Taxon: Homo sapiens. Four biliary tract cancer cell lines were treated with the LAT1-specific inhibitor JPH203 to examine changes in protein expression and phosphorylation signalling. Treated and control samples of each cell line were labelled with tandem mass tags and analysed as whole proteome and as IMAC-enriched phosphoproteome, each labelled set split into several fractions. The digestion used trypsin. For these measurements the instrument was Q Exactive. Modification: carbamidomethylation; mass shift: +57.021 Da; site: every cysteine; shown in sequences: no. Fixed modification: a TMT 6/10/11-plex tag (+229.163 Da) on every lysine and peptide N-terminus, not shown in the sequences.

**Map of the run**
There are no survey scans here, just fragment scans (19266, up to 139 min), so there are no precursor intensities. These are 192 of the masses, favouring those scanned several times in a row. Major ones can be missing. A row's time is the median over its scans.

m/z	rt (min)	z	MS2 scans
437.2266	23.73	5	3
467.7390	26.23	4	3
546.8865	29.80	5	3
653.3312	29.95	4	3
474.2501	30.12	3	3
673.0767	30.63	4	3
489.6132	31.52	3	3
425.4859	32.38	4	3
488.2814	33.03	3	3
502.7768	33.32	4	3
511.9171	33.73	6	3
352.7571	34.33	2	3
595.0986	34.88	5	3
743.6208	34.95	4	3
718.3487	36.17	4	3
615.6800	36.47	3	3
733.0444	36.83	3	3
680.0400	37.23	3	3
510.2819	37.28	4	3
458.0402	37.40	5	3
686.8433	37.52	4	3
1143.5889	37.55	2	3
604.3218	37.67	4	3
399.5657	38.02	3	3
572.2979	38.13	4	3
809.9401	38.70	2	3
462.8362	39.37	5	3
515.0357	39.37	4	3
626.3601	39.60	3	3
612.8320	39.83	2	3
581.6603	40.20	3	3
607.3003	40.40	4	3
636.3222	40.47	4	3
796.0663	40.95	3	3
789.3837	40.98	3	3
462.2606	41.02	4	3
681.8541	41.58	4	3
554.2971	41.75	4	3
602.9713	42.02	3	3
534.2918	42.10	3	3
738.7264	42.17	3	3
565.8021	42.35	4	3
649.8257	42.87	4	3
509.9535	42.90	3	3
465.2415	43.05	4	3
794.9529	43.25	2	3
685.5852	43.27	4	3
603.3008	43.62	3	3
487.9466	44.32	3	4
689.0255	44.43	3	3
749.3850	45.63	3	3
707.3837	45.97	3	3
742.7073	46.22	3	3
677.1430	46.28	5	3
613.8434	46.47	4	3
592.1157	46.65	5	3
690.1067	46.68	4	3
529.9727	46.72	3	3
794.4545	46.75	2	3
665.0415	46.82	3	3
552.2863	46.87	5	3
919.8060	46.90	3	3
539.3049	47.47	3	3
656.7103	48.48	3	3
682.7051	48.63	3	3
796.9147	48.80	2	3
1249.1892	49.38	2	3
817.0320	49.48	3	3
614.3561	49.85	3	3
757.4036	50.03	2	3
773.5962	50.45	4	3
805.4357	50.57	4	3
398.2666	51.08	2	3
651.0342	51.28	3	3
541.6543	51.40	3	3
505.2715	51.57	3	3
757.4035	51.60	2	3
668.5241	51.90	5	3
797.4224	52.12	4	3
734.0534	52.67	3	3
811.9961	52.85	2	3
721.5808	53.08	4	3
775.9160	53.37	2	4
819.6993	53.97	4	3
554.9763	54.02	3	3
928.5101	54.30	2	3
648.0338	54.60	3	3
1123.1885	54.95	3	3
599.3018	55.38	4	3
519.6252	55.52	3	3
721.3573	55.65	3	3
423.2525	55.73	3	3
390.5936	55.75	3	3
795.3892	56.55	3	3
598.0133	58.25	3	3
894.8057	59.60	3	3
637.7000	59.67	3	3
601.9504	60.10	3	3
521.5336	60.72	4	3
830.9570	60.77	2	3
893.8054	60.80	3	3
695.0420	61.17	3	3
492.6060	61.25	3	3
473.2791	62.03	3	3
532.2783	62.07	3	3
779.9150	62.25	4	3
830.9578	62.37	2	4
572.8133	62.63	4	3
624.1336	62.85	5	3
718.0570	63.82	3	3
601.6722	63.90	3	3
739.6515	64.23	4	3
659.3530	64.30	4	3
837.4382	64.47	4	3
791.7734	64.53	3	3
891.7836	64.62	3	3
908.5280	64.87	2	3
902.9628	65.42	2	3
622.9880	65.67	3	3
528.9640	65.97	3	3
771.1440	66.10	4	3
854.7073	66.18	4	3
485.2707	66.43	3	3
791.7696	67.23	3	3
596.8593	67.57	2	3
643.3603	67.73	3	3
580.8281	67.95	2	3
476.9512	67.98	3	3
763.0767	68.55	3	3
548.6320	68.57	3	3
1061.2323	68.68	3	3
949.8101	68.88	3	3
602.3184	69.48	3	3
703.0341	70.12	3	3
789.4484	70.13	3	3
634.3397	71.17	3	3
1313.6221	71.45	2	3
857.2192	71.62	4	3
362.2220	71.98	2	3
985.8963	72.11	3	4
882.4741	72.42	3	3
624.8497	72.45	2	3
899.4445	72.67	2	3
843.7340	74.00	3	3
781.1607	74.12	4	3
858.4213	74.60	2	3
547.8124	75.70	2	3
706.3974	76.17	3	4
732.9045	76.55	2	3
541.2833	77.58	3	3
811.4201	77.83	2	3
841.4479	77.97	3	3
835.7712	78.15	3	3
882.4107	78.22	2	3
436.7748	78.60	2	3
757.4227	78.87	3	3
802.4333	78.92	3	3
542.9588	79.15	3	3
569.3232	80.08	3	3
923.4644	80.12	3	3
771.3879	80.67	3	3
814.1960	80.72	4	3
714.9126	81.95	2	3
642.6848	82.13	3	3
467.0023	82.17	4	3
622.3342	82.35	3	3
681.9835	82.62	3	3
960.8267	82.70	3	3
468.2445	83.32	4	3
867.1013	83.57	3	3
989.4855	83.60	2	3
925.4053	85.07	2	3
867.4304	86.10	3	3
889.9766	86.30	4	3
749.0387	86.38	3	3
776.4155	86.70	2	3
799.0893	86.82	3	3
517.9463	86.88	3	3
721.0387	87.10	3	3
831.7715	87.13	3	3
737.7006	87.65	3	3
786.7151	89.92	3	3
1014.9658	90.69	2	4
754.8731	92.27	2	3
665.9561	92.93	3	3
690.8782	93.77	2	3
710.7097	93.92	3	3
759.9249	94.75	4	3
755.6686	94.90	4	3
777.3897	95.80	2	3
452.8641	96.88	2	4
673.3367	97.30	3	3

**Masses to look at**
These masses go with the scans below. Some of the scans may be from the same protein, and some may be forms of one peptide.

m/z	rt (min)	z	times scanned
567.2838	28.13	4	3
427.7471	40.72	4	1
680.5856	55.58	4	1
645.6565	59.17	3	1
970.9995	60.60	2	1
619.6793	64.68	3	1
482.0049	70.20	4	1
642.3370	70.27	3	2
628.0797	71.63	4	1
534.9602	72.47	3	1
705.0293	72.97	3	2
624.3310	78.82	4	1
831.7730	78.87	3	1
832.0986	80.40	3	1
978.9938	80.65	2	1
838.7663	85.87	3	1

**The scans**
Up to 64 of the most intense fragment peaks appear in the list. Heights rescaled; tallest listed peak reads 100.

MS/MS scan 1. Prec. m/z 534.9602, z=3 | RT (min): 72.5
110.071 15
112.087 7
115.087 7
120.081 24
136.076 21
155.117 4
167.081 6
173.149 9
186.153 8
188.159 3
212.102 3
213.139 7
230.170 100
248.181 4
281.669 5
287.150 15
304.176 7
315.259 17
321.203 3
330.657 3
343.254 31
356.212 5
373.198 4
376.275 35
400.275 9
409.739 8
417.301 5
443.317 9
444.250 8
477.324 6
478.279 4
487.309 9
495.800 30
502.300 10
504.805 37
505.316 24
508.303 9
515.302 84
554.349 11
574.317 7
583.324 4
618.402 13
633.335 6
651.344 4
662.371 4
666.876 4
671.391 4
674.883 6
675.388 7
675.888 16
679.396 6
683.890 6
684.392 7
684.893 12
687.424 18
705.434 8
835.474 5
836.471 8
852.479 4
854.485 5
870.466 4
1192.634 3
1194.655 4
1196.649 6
Fragment matches:
  376.275 y1 +K
  505.316 y2 +E
  618.402 y3 +L
  343.254 b1 +I
  400.275 b2 +G
  515.302 b3 +D
  662.371 b4 +F
  409.739 b5++ +R
  687.424 y4-H3PO4
  495.800 y6-H3PO4++
  444.250 b6-H3PO4++
  315.259 a1
  487.309 a3
  502.300 parent-H3PO4+++
  304.176 internal FR
  112.087 imm R-NH3
  120.081 imm F
  230.170 intact tag
Possible sequences:
1) IGDFRS[Phospho]LEK, confident, 99%
Protein: Apoptosis-inducing factor 1, mitochondrial (AIFM1, O95831)

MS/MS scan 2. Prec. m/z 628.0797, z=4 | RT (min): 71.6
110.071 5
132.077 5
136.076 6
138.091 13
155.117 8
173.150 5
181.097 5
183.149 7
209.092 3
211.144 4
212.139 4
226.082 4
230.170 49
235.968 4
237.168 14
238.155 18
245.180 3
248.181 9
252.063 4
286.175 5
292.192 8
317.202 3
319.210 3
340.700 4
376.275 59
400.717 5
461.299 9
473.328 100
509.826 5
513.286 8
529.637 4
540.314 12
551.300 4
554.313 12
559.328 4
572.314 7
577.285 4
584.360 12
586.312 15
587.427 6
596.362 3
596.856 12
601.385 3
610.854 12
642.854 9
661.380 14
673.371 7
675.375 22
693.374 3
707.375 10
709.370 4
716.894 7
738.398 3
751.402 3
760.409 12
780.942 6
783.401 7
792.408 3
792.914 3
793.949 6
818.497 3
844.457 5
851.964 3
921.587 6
Fragment matches:
  376.275 y1 +K
  473.328 y2 +P
  237.168 y2++
  601.385 y3 +Q
  577.285 b3 +M[Oxidation]AE
  586.312 b8++
  642.854 b9++ +I
  707.375 b10++ +E
  584.360 y3-NH3
  513.286 b3-CH4SO
  792.408 b12-H3PO4++
  230.170 intact tag
  792.914 b12-H3PO4++ isotope
Possible sequences:
1) M[Oxidation]AEMRPPLIETS[Phospho]INQPK, likely, 65%
2) M[Oxidation]AEMRPPLIET[Phospho]SINQPK, unlikely, 35%
Same sequence; the site is what is uncertain.
Protein: Erbin (ERBIN, Q96RT1)

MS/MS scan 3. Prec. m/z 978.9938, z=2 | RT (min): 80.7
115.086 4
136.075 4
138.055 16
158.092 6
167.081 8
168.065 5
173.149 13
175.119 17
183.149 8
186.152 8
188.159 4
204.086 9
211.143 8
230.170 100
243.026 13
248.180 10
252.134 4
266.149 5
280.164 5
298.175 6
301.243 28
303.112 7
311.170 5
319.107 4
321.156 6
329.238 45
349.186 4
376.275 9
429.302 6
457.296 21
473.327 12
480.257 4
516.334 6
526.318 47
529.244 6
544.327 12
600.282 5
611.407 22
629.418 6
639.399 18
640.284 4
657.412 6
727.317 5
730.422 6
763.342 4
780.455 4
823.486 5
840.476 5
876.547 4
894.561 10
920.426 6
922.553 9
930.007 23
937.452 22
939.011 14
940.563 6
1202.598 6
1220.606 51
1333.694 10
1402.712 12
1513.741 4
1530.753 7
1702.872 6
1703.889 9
Fragment matches:
  175.119 y1 +R
  480.257 y4 +AAY
  640.284 y5 +C
  727.317 y6 +S
  937.452 y8 +PL
  1220.606 y11 +PSV
  1333.694 y12 +L
  329.238 b1 +V
  457.296 b2 +Q
  158.092 y1-NH3
  321.156 y2-NH3
  920.426 y8-NH3
  1202.598 y11-H2O
  1402.712 y13-H3PO4
  526.318 b3-H3PO4
  639.399 b4-H3PO4
  823.486 b6-H3PO4
  922.553 b7-H3PO4
  1530.753 b12-H2O
  301.243 a1
  429.302 a2
  930.007 parent-H3PO4++
  183.149 internal LP-CO
  211.143 internal LP
  280.164 internal LPS-H2O
  298.175 internal LPS
  303.112 internal CAA
  319.107 internal SCA
  529.244 internal PLSCA
  600.282 internal PLSCAA
  136.075 imm Y
  230.170 intact tag
Possible sequences:
1) VQS[Phospho]LPSVPLSCAAYR, probable, 95%
Protein: Patatin-like phospholipase domain-containing protein 2 (PNPLA2, Q96AD5)

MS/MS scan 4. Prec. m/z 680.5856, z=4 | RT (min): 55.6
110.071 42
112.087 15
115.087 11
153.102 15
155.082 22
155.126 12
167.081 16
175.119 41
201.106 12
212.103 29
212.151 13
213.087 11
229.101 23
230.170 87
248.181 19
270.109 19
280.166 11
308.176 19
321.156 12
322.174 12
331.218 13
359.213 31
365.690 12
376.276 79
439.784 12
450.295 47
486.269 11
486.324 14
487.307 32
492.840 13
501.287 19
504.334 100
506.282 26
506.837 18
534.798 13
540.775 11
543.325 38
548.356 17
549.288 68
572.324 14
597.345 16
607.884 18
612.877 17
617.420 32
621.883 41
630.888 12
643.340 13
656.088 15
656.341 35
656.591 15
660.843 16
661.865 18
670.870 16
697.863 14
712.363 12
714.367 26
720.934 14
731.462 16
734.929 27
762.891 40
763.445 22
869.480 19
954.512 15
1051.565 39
Fragment matches:
  175.119 y1 +R
  543.325 y5
  486.269 y9++
  534.798 y10++ +P
  714.367 y13++ +PMM
  762.891 y14++ +P
  359.213 b1 +E
  506.282 b2 +F
  643.340 b3 +H
  322.174 b3++
  365.690 b4++ +S
  954.512 y9-NH3
  1051.565 y10-NH3
  712.363 b4-H2O
  549.288 b8-H3PO4++
  331.218 a1
  656.088 parent-H3PO4++++
  110.071 imm H
  112.087 imm R-NH3
  230.170 intact tag
  656.341 parent-H3PO4++++ isotope
  656.591 parent-H3PO4++++ 2nd isotope
Possible sequences:
1) EFHSAGRT[Phospho]PPMMPGSQRPLSAR, probable, 90%
Protein: Erbin (ERBIN, Q96RT1)

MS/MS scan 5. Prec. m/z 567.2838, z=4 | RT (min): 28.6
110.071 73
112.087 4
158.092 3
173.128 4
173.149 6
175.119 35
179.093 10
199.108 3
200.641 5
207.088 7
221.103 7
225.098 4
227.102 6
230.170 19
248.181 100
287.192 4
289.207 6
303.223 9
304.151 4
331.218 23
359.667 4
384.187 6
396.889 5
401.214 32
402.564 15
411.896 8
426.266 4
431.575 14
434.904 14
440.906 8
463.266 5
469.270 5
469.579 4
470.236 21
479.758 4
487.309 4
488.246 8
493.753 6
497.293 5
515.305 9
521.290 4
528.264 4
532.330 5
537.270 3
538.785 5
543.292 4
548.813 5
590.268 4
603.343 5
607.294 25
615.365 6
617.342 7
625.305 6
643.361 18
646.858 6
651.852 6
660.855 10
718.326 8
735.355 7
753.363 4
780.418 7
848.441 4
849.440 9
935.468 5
Fragment matches:
  175.119 y1 +R
  331.218 y2 +R
  607.294 y4 +EM[Oxidation]
  304.151 y4++
  488.246 b2 +EE
  158.092 y1-NH3
  543.292 y4-CH4SO
  590.268 y4-NH3
  718.326 y5-H2O
  359.667 y5-H2O++
  735.355 y11-H2O++
  470.236 b2-H2O
  112.087 imm R-NH3
  230.170 intact tag
Possible sequences:
1) EEYQTAYRFLEEM[Oxidation]RR, probable, 90%
Protein: Intraflagellar transport protein 140 homolog (IFT140, Q96RY7)

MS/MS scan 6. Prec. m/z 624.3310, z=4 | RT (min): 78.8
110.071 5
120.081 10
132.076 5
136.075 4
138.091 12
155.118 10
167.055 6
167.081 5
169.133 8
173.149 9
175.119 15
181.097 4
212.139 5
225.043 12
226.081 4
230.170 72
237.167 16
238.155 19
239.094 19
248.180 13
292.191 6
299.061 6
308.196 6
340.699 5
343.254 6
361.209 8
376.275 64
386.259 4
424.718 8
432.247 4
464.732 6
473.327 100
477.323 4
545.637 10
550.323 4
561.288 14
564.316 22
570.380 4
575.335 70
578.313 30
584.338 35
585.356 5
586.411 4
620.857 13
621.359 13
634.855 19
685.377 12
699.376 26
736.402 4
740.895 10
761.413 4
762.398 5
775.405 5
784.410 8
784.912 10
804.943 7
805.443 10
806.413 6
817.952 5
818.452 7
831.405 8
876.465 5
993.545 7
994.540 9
Fragment matches:
  376.275 y1 +K
  473.327 y2 +P
  237.167 y2++
  361.209 b1 +M
  432.247 b2 +A
  561.288 b3 +E
  424.718 b5++ +MR
  578.313 b8++ +PPL
  634.855 b9++ +I
  699.376 b10++ +E
  564.316 y8-H3PO4++
  620.857 y9-H3PO4++
  831.405 b5-NH3
  464.732 b6-NH3++
  740.895 b11-H3PO4++
  784.410 b12-H3PO4++
  308.196 internal PPL
  550.323 internal PPLIE
  230.170 intact tag
  621.359 y9-H3PO4++ isotope
  784.912 b12-H3PO4++ isotope
Possible sequences:
1) MAEMRPPLIET[Phospho]SINQPK at M+1, likely, 80%
2) MAEMRPPLIETS[Phospho]INQPK at M+1, unlikely, 15%
Same sequence; the site is what is uncertain.
Protein: Erbin (ERBIN, Q96RT1)

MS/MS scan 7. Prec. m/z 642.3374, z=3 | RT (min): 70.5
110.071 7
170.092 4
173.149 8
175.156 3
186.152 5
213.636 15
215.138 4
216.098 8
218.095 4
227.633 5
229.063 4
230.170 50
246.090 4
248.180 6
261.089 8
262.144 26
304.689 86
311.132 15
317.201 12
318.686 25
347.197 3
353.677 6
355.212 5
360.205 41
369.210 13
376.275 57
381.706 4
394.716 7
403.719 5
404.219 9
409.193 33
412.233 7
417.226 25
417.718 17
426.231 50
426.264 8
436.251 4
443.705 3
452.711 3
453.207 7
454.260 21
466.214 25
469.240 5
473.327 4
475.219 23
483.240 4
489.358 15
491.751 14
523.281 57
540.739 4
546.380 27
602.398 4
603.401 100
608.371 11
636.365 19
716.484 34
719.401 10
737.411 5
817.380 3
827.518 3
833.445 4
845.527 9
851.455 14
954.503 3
Fragment matches:
  376.275 y1 +K
  489.358 y2 +L
  546.380 y3 +G
  603.401 y4 +G
  716.484 y5 +I
  845.527 y6 +E
  317.201 b1 +S
  454.260 b2 +H
  227.633 b2++
  311.132 b3++ +S[Phospho]
  475.219 b6++ +ITN
  540.739 b7++ +M
  827.518 y6-H2O
  436.251 b2-H2O
  523.281 b3-H3PO4
  262.144 b3-H3PO4++
  636.365 b4-H3PO4
  318.686 b4-H3PO4++
  737.411 b5-H3PO4
  817.380 b5-H2O
  369.210 b5-H3PO4++
  409.193 b5-H2O++
  851.455 b6-H3PO4
  426.231 b6-H3PO4++
  466.214 b6-H2O++
  491.751 b7-H3PO4++
  426.264 a2
  215.138 internal IT
  216.098 internal TN
  218.095 internal NM-CO
  246.090 internal NM
  261.089 internal ME
  110.071 imm H
  230.170 intact tag
Possible sequences:
1) SHS[Phospho]ITNMEIGGLK, confident, 99%
Protein: Erbin (ERBIN, Q96RT1)

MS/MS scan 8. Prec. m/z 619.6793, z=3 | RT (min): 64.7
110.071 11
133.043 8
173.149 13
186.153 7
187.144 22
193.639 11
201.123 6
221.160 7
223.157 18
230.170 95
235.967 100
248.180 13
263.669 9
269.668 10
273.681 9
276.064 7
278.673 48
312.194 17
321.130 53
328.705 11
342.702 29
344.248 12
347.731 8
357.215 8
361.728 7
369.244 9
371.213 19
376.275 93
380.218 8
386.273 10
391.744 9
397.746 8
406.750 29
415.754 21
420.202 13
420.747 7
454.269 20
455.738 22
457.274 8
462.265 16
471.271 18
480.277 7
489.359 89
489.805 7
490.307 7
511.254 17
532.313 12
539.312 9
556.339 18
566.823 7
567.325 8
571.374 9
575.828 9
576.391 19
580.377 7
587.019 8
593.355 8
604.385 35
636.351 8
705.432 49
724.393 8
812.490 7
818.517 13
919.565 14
Fragment matches:
  376.275 y1 +K
  489.359 y2 +L
  604.385 y3 +D
  705.432 y4 +T
  818.517 y5 +L
  919.565 y6 +T
  386.273 b1 +R
  193.639 b1++
  420.202 b5++
  593.355 y9-H2O++
  556.339 b3-H3PO4
  278.673 b3-H3PO4++
  342.702 b4-H3PO4++
  371.213 b5-H3PO4++
  420.747 b6-H3PO4++
  471.271 b7-H3PO4++
  511.254 b7-H2O++
  587.019 parent-H3PO4+++
  201.123 internal VT
  230.170 intact tag
Possible sequences:
1) RST[Phospho]QGVTLTDLK, likely, 80%
2) RS[Phospho]TQGVTLTDLK, unlikely, 20%
Same sequence; the site is what is uncertain.
Protein: Protein phosphatase 1 regulatory subunit 12C (PPP1R12C, Q9BZL4)

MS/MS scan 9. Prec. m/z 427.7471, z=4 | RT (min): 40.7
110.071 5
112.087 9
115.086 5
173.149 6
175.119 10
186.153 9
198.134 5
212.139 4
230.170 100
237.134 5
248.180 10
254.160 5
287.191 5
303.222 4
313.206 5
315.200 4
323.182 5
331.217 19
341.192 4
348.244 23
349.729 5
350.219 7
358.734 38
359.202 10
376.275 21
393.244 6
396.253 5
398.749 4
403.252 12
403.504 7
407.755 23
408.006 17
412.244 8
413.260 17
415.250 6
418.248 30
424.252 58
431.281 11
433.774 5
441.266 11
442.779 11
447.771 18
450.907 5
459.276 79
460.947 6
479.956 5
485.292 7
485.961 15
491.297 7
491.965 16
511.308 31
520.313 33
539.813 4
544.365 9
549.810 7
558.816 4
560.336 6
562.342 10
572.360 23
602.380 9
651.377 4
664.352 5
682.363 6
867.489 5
Fragment matches:
  376.275 y1 +K
  358.734 y4++ +PSR
  331.217 b1 +T
  459.276 b2 +Q
  572.360 b3 +I
  413.260 b5++ +PR
  602.380 y3-NH3
  349.729 y4-H2O++
  350.219 y4-NH3++
  393.244 y5-H3PO4++
  441.266 b2-H2O
  447.771 b6-H3PO4++
  539.813 b8-H3PO4++
  303.222 a1
  431.281 a2
  544.365 a3
  403.252 parent-H3PO4++++
  323.182 internal PSR-H2O
  341.192 internal PSR
  112.087 imm R-NH3
  230.170 intact tag
  403.504 parent-H3PO4++++ isotope
Possible sequences:
1) TQIPRS[Phospho]PSRK, confident, 99%
Protein: Ras-related protein Rab-42 (RAB42, Q8N4Z0)

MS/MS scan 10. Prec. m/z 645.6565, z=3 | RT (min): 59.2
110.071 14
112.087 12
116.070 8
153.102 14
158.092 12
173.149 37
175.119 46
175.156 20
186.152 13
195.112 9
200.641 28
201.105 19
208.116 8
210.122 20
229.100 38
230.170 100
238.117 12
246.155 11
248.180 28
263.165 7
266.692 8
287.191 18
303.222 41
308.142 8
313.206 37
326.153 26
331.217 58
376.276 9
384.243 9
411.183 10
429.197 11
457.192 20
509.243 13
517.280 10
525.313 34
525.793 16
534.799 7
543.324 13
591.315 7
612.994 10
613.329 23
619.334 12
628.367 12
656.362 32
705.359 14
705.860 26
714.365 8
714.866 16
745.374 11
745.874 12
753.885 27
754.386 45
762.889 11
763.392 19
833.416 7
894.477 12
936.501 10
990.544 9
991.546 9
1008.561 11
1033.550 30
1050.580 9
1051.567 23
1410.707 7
Fragment matches:
  175.119 y1 +R
  246.155 y2 +A
  543.324 y5 +PLS
  331.217 b1 +T
  656.362 b4 +PPM
  158.092 y1-NH3
  1050.580 y10-H3PO4
  525.793 y10-H3PO4++
  591.315 y11-H3PO4++
  705.359 y13-H3PO4++
  753.885 y14-H3PO4++
  303.222 a1
  628.367 a4
  612.994 parent-H3PO4+++
  326.153 internal PPM
  457.192 internal PPMM
  112.087 imm R-NH3
  230.170 intact tag
  754.386 y14-H3PO4++ isotope
Possible sequences:
1) TPPMMPGS[Phospho]QRPLSAR, confident, 99%
Protein: Erbin (ERBIN, Q96RT1)

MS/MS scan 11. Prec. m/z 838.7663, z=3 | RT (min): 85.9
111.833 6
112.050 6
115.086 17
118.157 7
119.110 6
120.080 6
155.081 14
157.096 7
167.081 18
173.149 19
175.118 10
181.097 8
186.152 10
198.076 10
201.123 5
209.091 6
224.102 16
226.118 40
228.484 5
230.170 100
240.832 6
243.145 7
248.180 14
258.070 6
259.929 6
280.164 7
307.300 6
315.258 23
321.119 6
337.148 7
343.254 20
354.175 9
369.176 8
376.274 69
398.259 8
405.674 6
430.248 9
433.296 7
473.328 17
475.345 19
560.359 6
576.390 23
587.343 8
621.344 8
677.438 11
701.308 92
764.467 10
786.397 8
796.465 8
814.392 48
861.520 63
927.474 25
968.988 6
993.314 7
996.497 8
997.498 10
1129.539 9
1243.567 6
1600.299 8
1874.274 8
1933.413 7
Fragment matches:
  376.274 y1 +K
  475.345 y2 +V
  576.390 y3 +T
  677.438 y4 +T
  764.467 y5 +S
  861.520 y6 +P
  343.254 b1 +I
  701.308 b3 +Y[Phospho]D
  814.392 b4 +I
  927.474 b5 +L
  1129.539 b7 +SD
  1243.567 b8 +N
  996.497 b6-H2O
  315.258 a1
  786.397 a4
  155.081 internal GP
  201.123 internal LS
  226.118 internal PQ
  354.175 internal PQQ
  230.170 intact tag
  997.498 b6-H2O isotope
Possible sequences:
1) IY[Phospho]DILSDNGPQQPSTTVK, confident, 99%
Protein: Erbin (ERBIN, Q96RT1)

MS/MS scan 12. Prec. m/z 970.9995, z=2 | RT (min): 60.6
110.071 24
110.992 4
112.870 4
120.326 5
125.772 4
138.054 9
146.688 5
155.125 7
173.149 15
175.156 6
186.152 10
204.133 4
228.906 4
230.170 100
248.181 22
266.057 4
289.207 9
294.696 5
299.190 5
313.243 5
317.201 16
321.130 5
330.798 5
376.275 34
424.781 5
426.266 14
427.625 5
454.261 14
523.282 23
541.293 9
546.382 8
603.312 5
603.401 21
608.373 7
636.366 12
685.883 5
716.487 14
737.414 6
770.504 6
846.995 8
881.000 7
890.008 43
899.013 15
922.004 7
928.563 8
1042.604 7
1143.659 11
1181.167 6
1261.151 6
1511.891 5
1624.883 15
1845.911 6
Relative to scan 7, this peptide measures about 15.99 Da heavier. Shared peaks include that scan's b1, b2, y1, y3, y4 and y5.
Fragment matches:
  376.275 y1 +K
  546.382 y3 +GL
  603.401 y4 +G
  716.487 y5 +I
  317.201 b1 +S
  454.261 b2 +H
  541.293 b3 +S
  928.563 y7-CH4SO
  1042.604 y8-CH4SO
  523.282 b3-H2O
  636.366 b4-H2O
  737.414 b5-H3PO4
  289.207 a1
  426.266 a2
  922.004 parent-H3PO4++
  110.071 imm H
  230.170 intact tag
Possible sequences:
1) SHSIT[Phospho]NM[Oxidation]EIGGLK, probable, 85%
2) SHS[Phospho]ITNM[Oxidation]EIGGLK, unlikely, 15%
Same sequence; the site is what is uncertain.
Protein: Erbin (ERBIN, Q96RT1)

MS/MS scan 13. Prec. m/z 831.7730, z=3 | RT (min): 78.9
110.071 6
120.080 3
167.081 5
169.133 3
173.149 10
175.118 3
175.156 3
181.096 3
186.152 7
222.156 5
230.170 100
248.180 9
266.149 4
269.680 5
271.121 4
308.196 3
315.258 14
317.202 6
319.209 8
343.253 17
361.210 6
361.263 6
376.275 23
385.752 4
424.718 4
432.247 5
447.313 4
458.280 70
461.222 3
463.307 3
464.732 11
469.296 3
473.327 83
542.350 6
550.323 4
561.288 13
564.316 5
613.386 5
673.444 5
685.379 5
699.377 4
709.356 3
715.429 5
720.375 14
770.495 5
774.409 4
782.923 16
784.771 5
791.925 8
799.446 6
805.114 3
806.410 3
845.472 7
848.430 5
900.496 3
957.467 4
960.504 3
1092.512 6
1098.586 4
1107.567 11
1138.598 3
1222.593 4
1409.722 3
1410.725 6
Fragment matches:
  376.275 y1 +K
  473.327 y2 +P
  715.429 y4 +NQ
  458.280 y6++ +SI
  361.210 b1 +M
  432.247 b2 +A
  561.288 b3 +E
  848.430 b5 +MR
  424.718 b5++
  699.377 b10++
  564.316 y8-H3PO4++
  464.732 b6-NH3++
  1138.598 b8-NH3
  308.196 internal PPL
  550.323 internal PPLIE
  230.170 intact tag
Possible sequences:
1) MAEMRPPLIET[Phospho]SINQPK, possible, 50%
2) MAEMRPPLIETS[Phospho]INQPK, possible, 50%
Same sequence; the site is what is uncertain.
Protein: Erbin (ERBIN, Q96RT1)

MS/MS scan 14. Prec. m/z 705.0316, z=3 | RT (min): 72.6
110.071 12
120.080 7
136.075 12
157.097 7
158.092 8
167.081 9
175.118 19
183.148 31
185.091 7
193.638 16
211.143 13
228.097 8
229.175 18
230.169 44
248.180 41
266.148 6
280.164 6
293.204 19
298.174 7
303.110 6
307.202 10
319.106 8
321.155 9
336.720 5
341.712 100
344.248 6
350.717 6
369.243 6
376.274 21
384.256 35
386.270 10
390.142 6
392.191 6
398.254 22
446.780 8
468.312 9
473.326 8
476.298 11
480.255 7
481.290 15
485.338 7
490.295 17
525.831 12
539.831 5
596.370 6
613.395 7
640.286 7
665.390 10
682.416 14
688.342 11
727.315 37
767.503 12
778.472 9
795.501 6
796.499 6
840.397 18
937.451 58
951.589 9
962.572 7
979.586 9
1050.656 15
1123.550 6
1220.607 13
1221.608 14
Against scan 3, the neutral mass is about 156.10 Da heavier. The peaks in common include that scan's y1, y4, y5, y6, y8 and y11. Shifted by that mass: that scan's b1 to 485.338 (b2 here), b2 to 613.395 (b3 here).
Fragment matches:
  175.118 y1 +R
  480.255 y4 +AAY
  640.286 y5 +C
  727.315 y6 +S
  840.397 y7 +L
  937.451 y8 +P
  1123.550 y10 +SV
  1220.607 y11 +P
  386.270 b1 +R
  193.638 b1++
  485.338 b2 +V
  613.395 b3 +Q
  307.202 b3++
  158.092 y1-NH3
  321.155 y2-NH3
  392.191 y3-NH3
  468.312 b2-NH3
  596.370 b3-NH3
  682.416 b4-H3PO4
  341.712 b4-H3PO4++
  795.501 b5-H3PO4
  398.254 b5-H3PO4++
  446.780 b6-H3PO4++
  979.586 b7-H3PO4
  490.295 b7-H3PO4++
  539.831 b8-H3PO4++
  157.097 internal PS-CO
  167.081 internal PS-H2O
  183.148 internal LP-CO
  185.091 internal PS
  211.143 internal LP
  280.164 internal LPS-H2O
  298.174 internal LPS
  303.110 internal CAA
  319.106 internal SCA
  390.142 internal SCAA
  136.075 imm Y
  230.169 intact tag
  796.499 b5-H3PO4 isotope
  1221.608 y11 isotope
Possible sequences:
1) RVQS[Phospho]LPSVPLSCAAYR, confident, 99%
Protein: Patatin-like phospholipase domain-containing protein 2 (PNPLA2, Q96AD5)

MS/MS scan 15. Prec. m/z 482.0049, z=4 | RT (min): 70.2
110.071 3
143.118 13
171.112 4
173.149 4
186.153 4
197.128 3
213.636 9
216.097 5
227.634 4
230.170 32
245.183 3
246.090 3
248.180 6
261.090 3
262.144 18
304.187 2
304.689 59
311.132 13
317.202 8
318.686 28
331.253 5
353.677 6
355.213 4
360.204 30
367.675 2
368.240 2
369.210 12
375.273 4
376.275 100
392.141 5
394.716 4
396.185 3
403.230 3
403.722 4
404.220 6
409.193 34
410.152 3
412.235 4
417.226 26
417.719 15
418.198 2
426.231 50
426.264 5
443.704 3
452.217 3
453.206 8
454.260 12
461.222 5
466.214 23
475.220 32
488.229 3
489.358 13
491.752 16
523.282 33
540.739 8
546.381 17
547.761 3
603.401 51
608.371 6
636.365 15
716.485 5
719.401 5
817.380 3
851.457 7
Same neutral mass as scan 7, in a different charge state and at about the same time. Shared peaks include that scan's b3++, b6++, b7++, y1, y2, y3, y4 and y5.
Fragment matches:
  376.275 y1 +K
  489.358 y2 +L
  245.183 y2++
  546.381 y3 +G
  603.401 y4 +G
  716.485 y5 +I
  317.202 b1 +S
  454.260 b2 +H
  227.634 b2++
  311.132 b3++ +S[Phospho]
  367.675 b4++ +I
  418.198 b5++ +T
  475.220 b6++ +N
  540.739 b7++ +M
  523.282 b3-H3PO4
  262.144 b3-H3PO4++
  636.365 b4-H3PO4
  318.686 b4-H3PO4++
  817.380 b5-H2O
  369.210 b5-H3PO4++
  409.193 b5-H2O++
  851.457 b6-H3PO4
  426.231 b6-H3PO4++
  466.214 b6-H2O++
  491.752 b7-H3PO4++
  426.264 a2
  143.118 internal IG-CO
  171.112 internal IG
  216.097 internal TN
  246.090 internal NM
  261.090 internal ME
  110.071 imm H
  230.170 intact tag
Possible sequences:
1) SHS[Phospho]ITNMEIGGLK, confident, 99%
Protein: Erbin (ERBIN, Q96RT1)

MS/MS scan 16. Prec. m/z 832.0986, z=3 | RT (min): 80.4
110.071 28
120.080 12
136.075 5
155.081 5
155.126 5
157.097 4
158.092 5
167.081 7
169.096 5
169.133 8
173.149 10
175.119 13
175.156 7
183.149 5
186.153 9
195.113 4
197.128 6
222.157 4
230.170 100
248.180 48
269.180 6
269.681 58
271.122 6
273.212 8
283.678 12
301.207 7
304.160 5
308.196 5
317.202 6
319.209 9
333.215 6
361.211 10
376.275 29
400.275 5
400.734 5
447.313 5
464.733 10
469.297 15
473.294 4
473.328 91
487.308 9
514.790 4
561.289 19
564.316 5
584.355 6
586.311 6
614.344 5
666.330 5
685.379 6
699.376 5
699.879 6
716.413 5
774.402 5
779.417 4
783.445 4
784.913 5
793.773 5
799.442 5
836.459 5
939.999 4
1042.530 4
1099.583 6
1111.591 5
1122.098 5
Fragment matches:
  376.275 y1 +K
  473.328 y2 +P
  716.413 y4 +N[Deamidated]Q
  361.211 b1 +M
  561.289 b3 +AE
  1042.530 b7
  699.376 b10++ +LIE
  584.355 y3-NH3
  464.733 b6-NH3++
  333.215 a1
  799.442 parent-H3PO4+++
  308.196 internal PPL
  230.170 intact tag
  699.879 b10++ isotope
Possible sequences:
1) MAEMRPPLIET[Phospho]SIN[Deamidated]QPK, unlikely, 30%
2) MAEMRPPLIET[Phospho]SINQ[Deamidated]PK, unlikely, 20%
3) MAEMRPPLIETS[Phospho]INQPK at M+1, unlikely, 10%
4) MAEMRPPLIET[Phospho]SINQPK at M+1, unlikely, 10%
Protein: Erbin (ERBIN, Q96RT1), if the peptide is right

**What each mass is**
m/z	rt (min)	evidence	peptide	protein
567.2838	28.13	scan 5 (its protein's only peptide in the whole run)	EEYQTAYRFLEEM[Oxidation]RR	IFT140 (rests on one peptide)
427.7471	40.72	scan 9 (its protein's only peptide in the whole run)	TQIPRS[Phospho]PSRK	RAB42 (rests on one peptide)
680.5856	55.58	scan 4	EFHSAGRT[Phospho]PPMMPGSQRPLSAR	ERBIN
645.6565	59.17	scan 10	TPPMMPGS[Phospho]QRPLSAR	ERBIN
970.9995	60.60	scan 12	SHSIT[Phospho]NM[Oxidation]EIGGLK (site uncertain)	ERBIN
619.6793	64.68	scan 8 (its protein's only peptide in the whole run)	RST[Phospho]QGVTLTDLK (site uncertain)	PPP1R12C (rests on one peptide)
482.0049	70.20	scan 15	SHS[Phospho]ITNMEIGGLK	ERBIN
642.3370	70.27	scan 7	SHS[Phospho]ITNMEIGGLK	ERBIN
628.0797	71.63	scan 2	M[Oxidation]AEMRPPLIETS[Phospho]INQPK (site uncertain)	ERBIN
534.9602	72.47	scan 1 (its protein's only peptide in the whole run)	IGDFRS[Phospho]LEK	AIFM1 (rests on one peptide)
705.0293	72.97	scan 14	RVQS[Phospho]LPSVPLSCAAYR	PNPLA2
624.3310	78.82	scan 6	MAEMRPPLIET[Phospho]SINQPK at M+1 (site uncertain)	ERBIN
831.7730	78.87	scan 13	MAEMRPPLIET[Phospho]SINQPK (site uncertain)	ERBIN
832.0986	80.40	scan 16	MAEMRPPLIET[Phospho]SIN[Deamidated]QPK (only a guess)	ERBIN, if the peptide is right
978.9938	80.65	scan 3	VQS[Phospho]LPSVPLSCAAYR	PNPLA2
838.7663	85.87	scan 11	IY[Phospho]DILSDNGPQQPSTTVK	ERBIN

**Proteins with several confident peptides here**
- Scans 2, 4, 6, 7, 10, 11, 12, 13 and 15: 5 peptides of Erbin (ERBIN, Q96RT1). These scans cover residues 609-625, 870-900 and 1109-1130 of its 1412 residues. Scan 16 may belong here too.
- Scans 3 and 14: 2 peptides of Patatin-like phospholipase domain-containing protein 2 (PNPLA2, Q96AD5). These scans cover residues 401-416 of its 504 residues.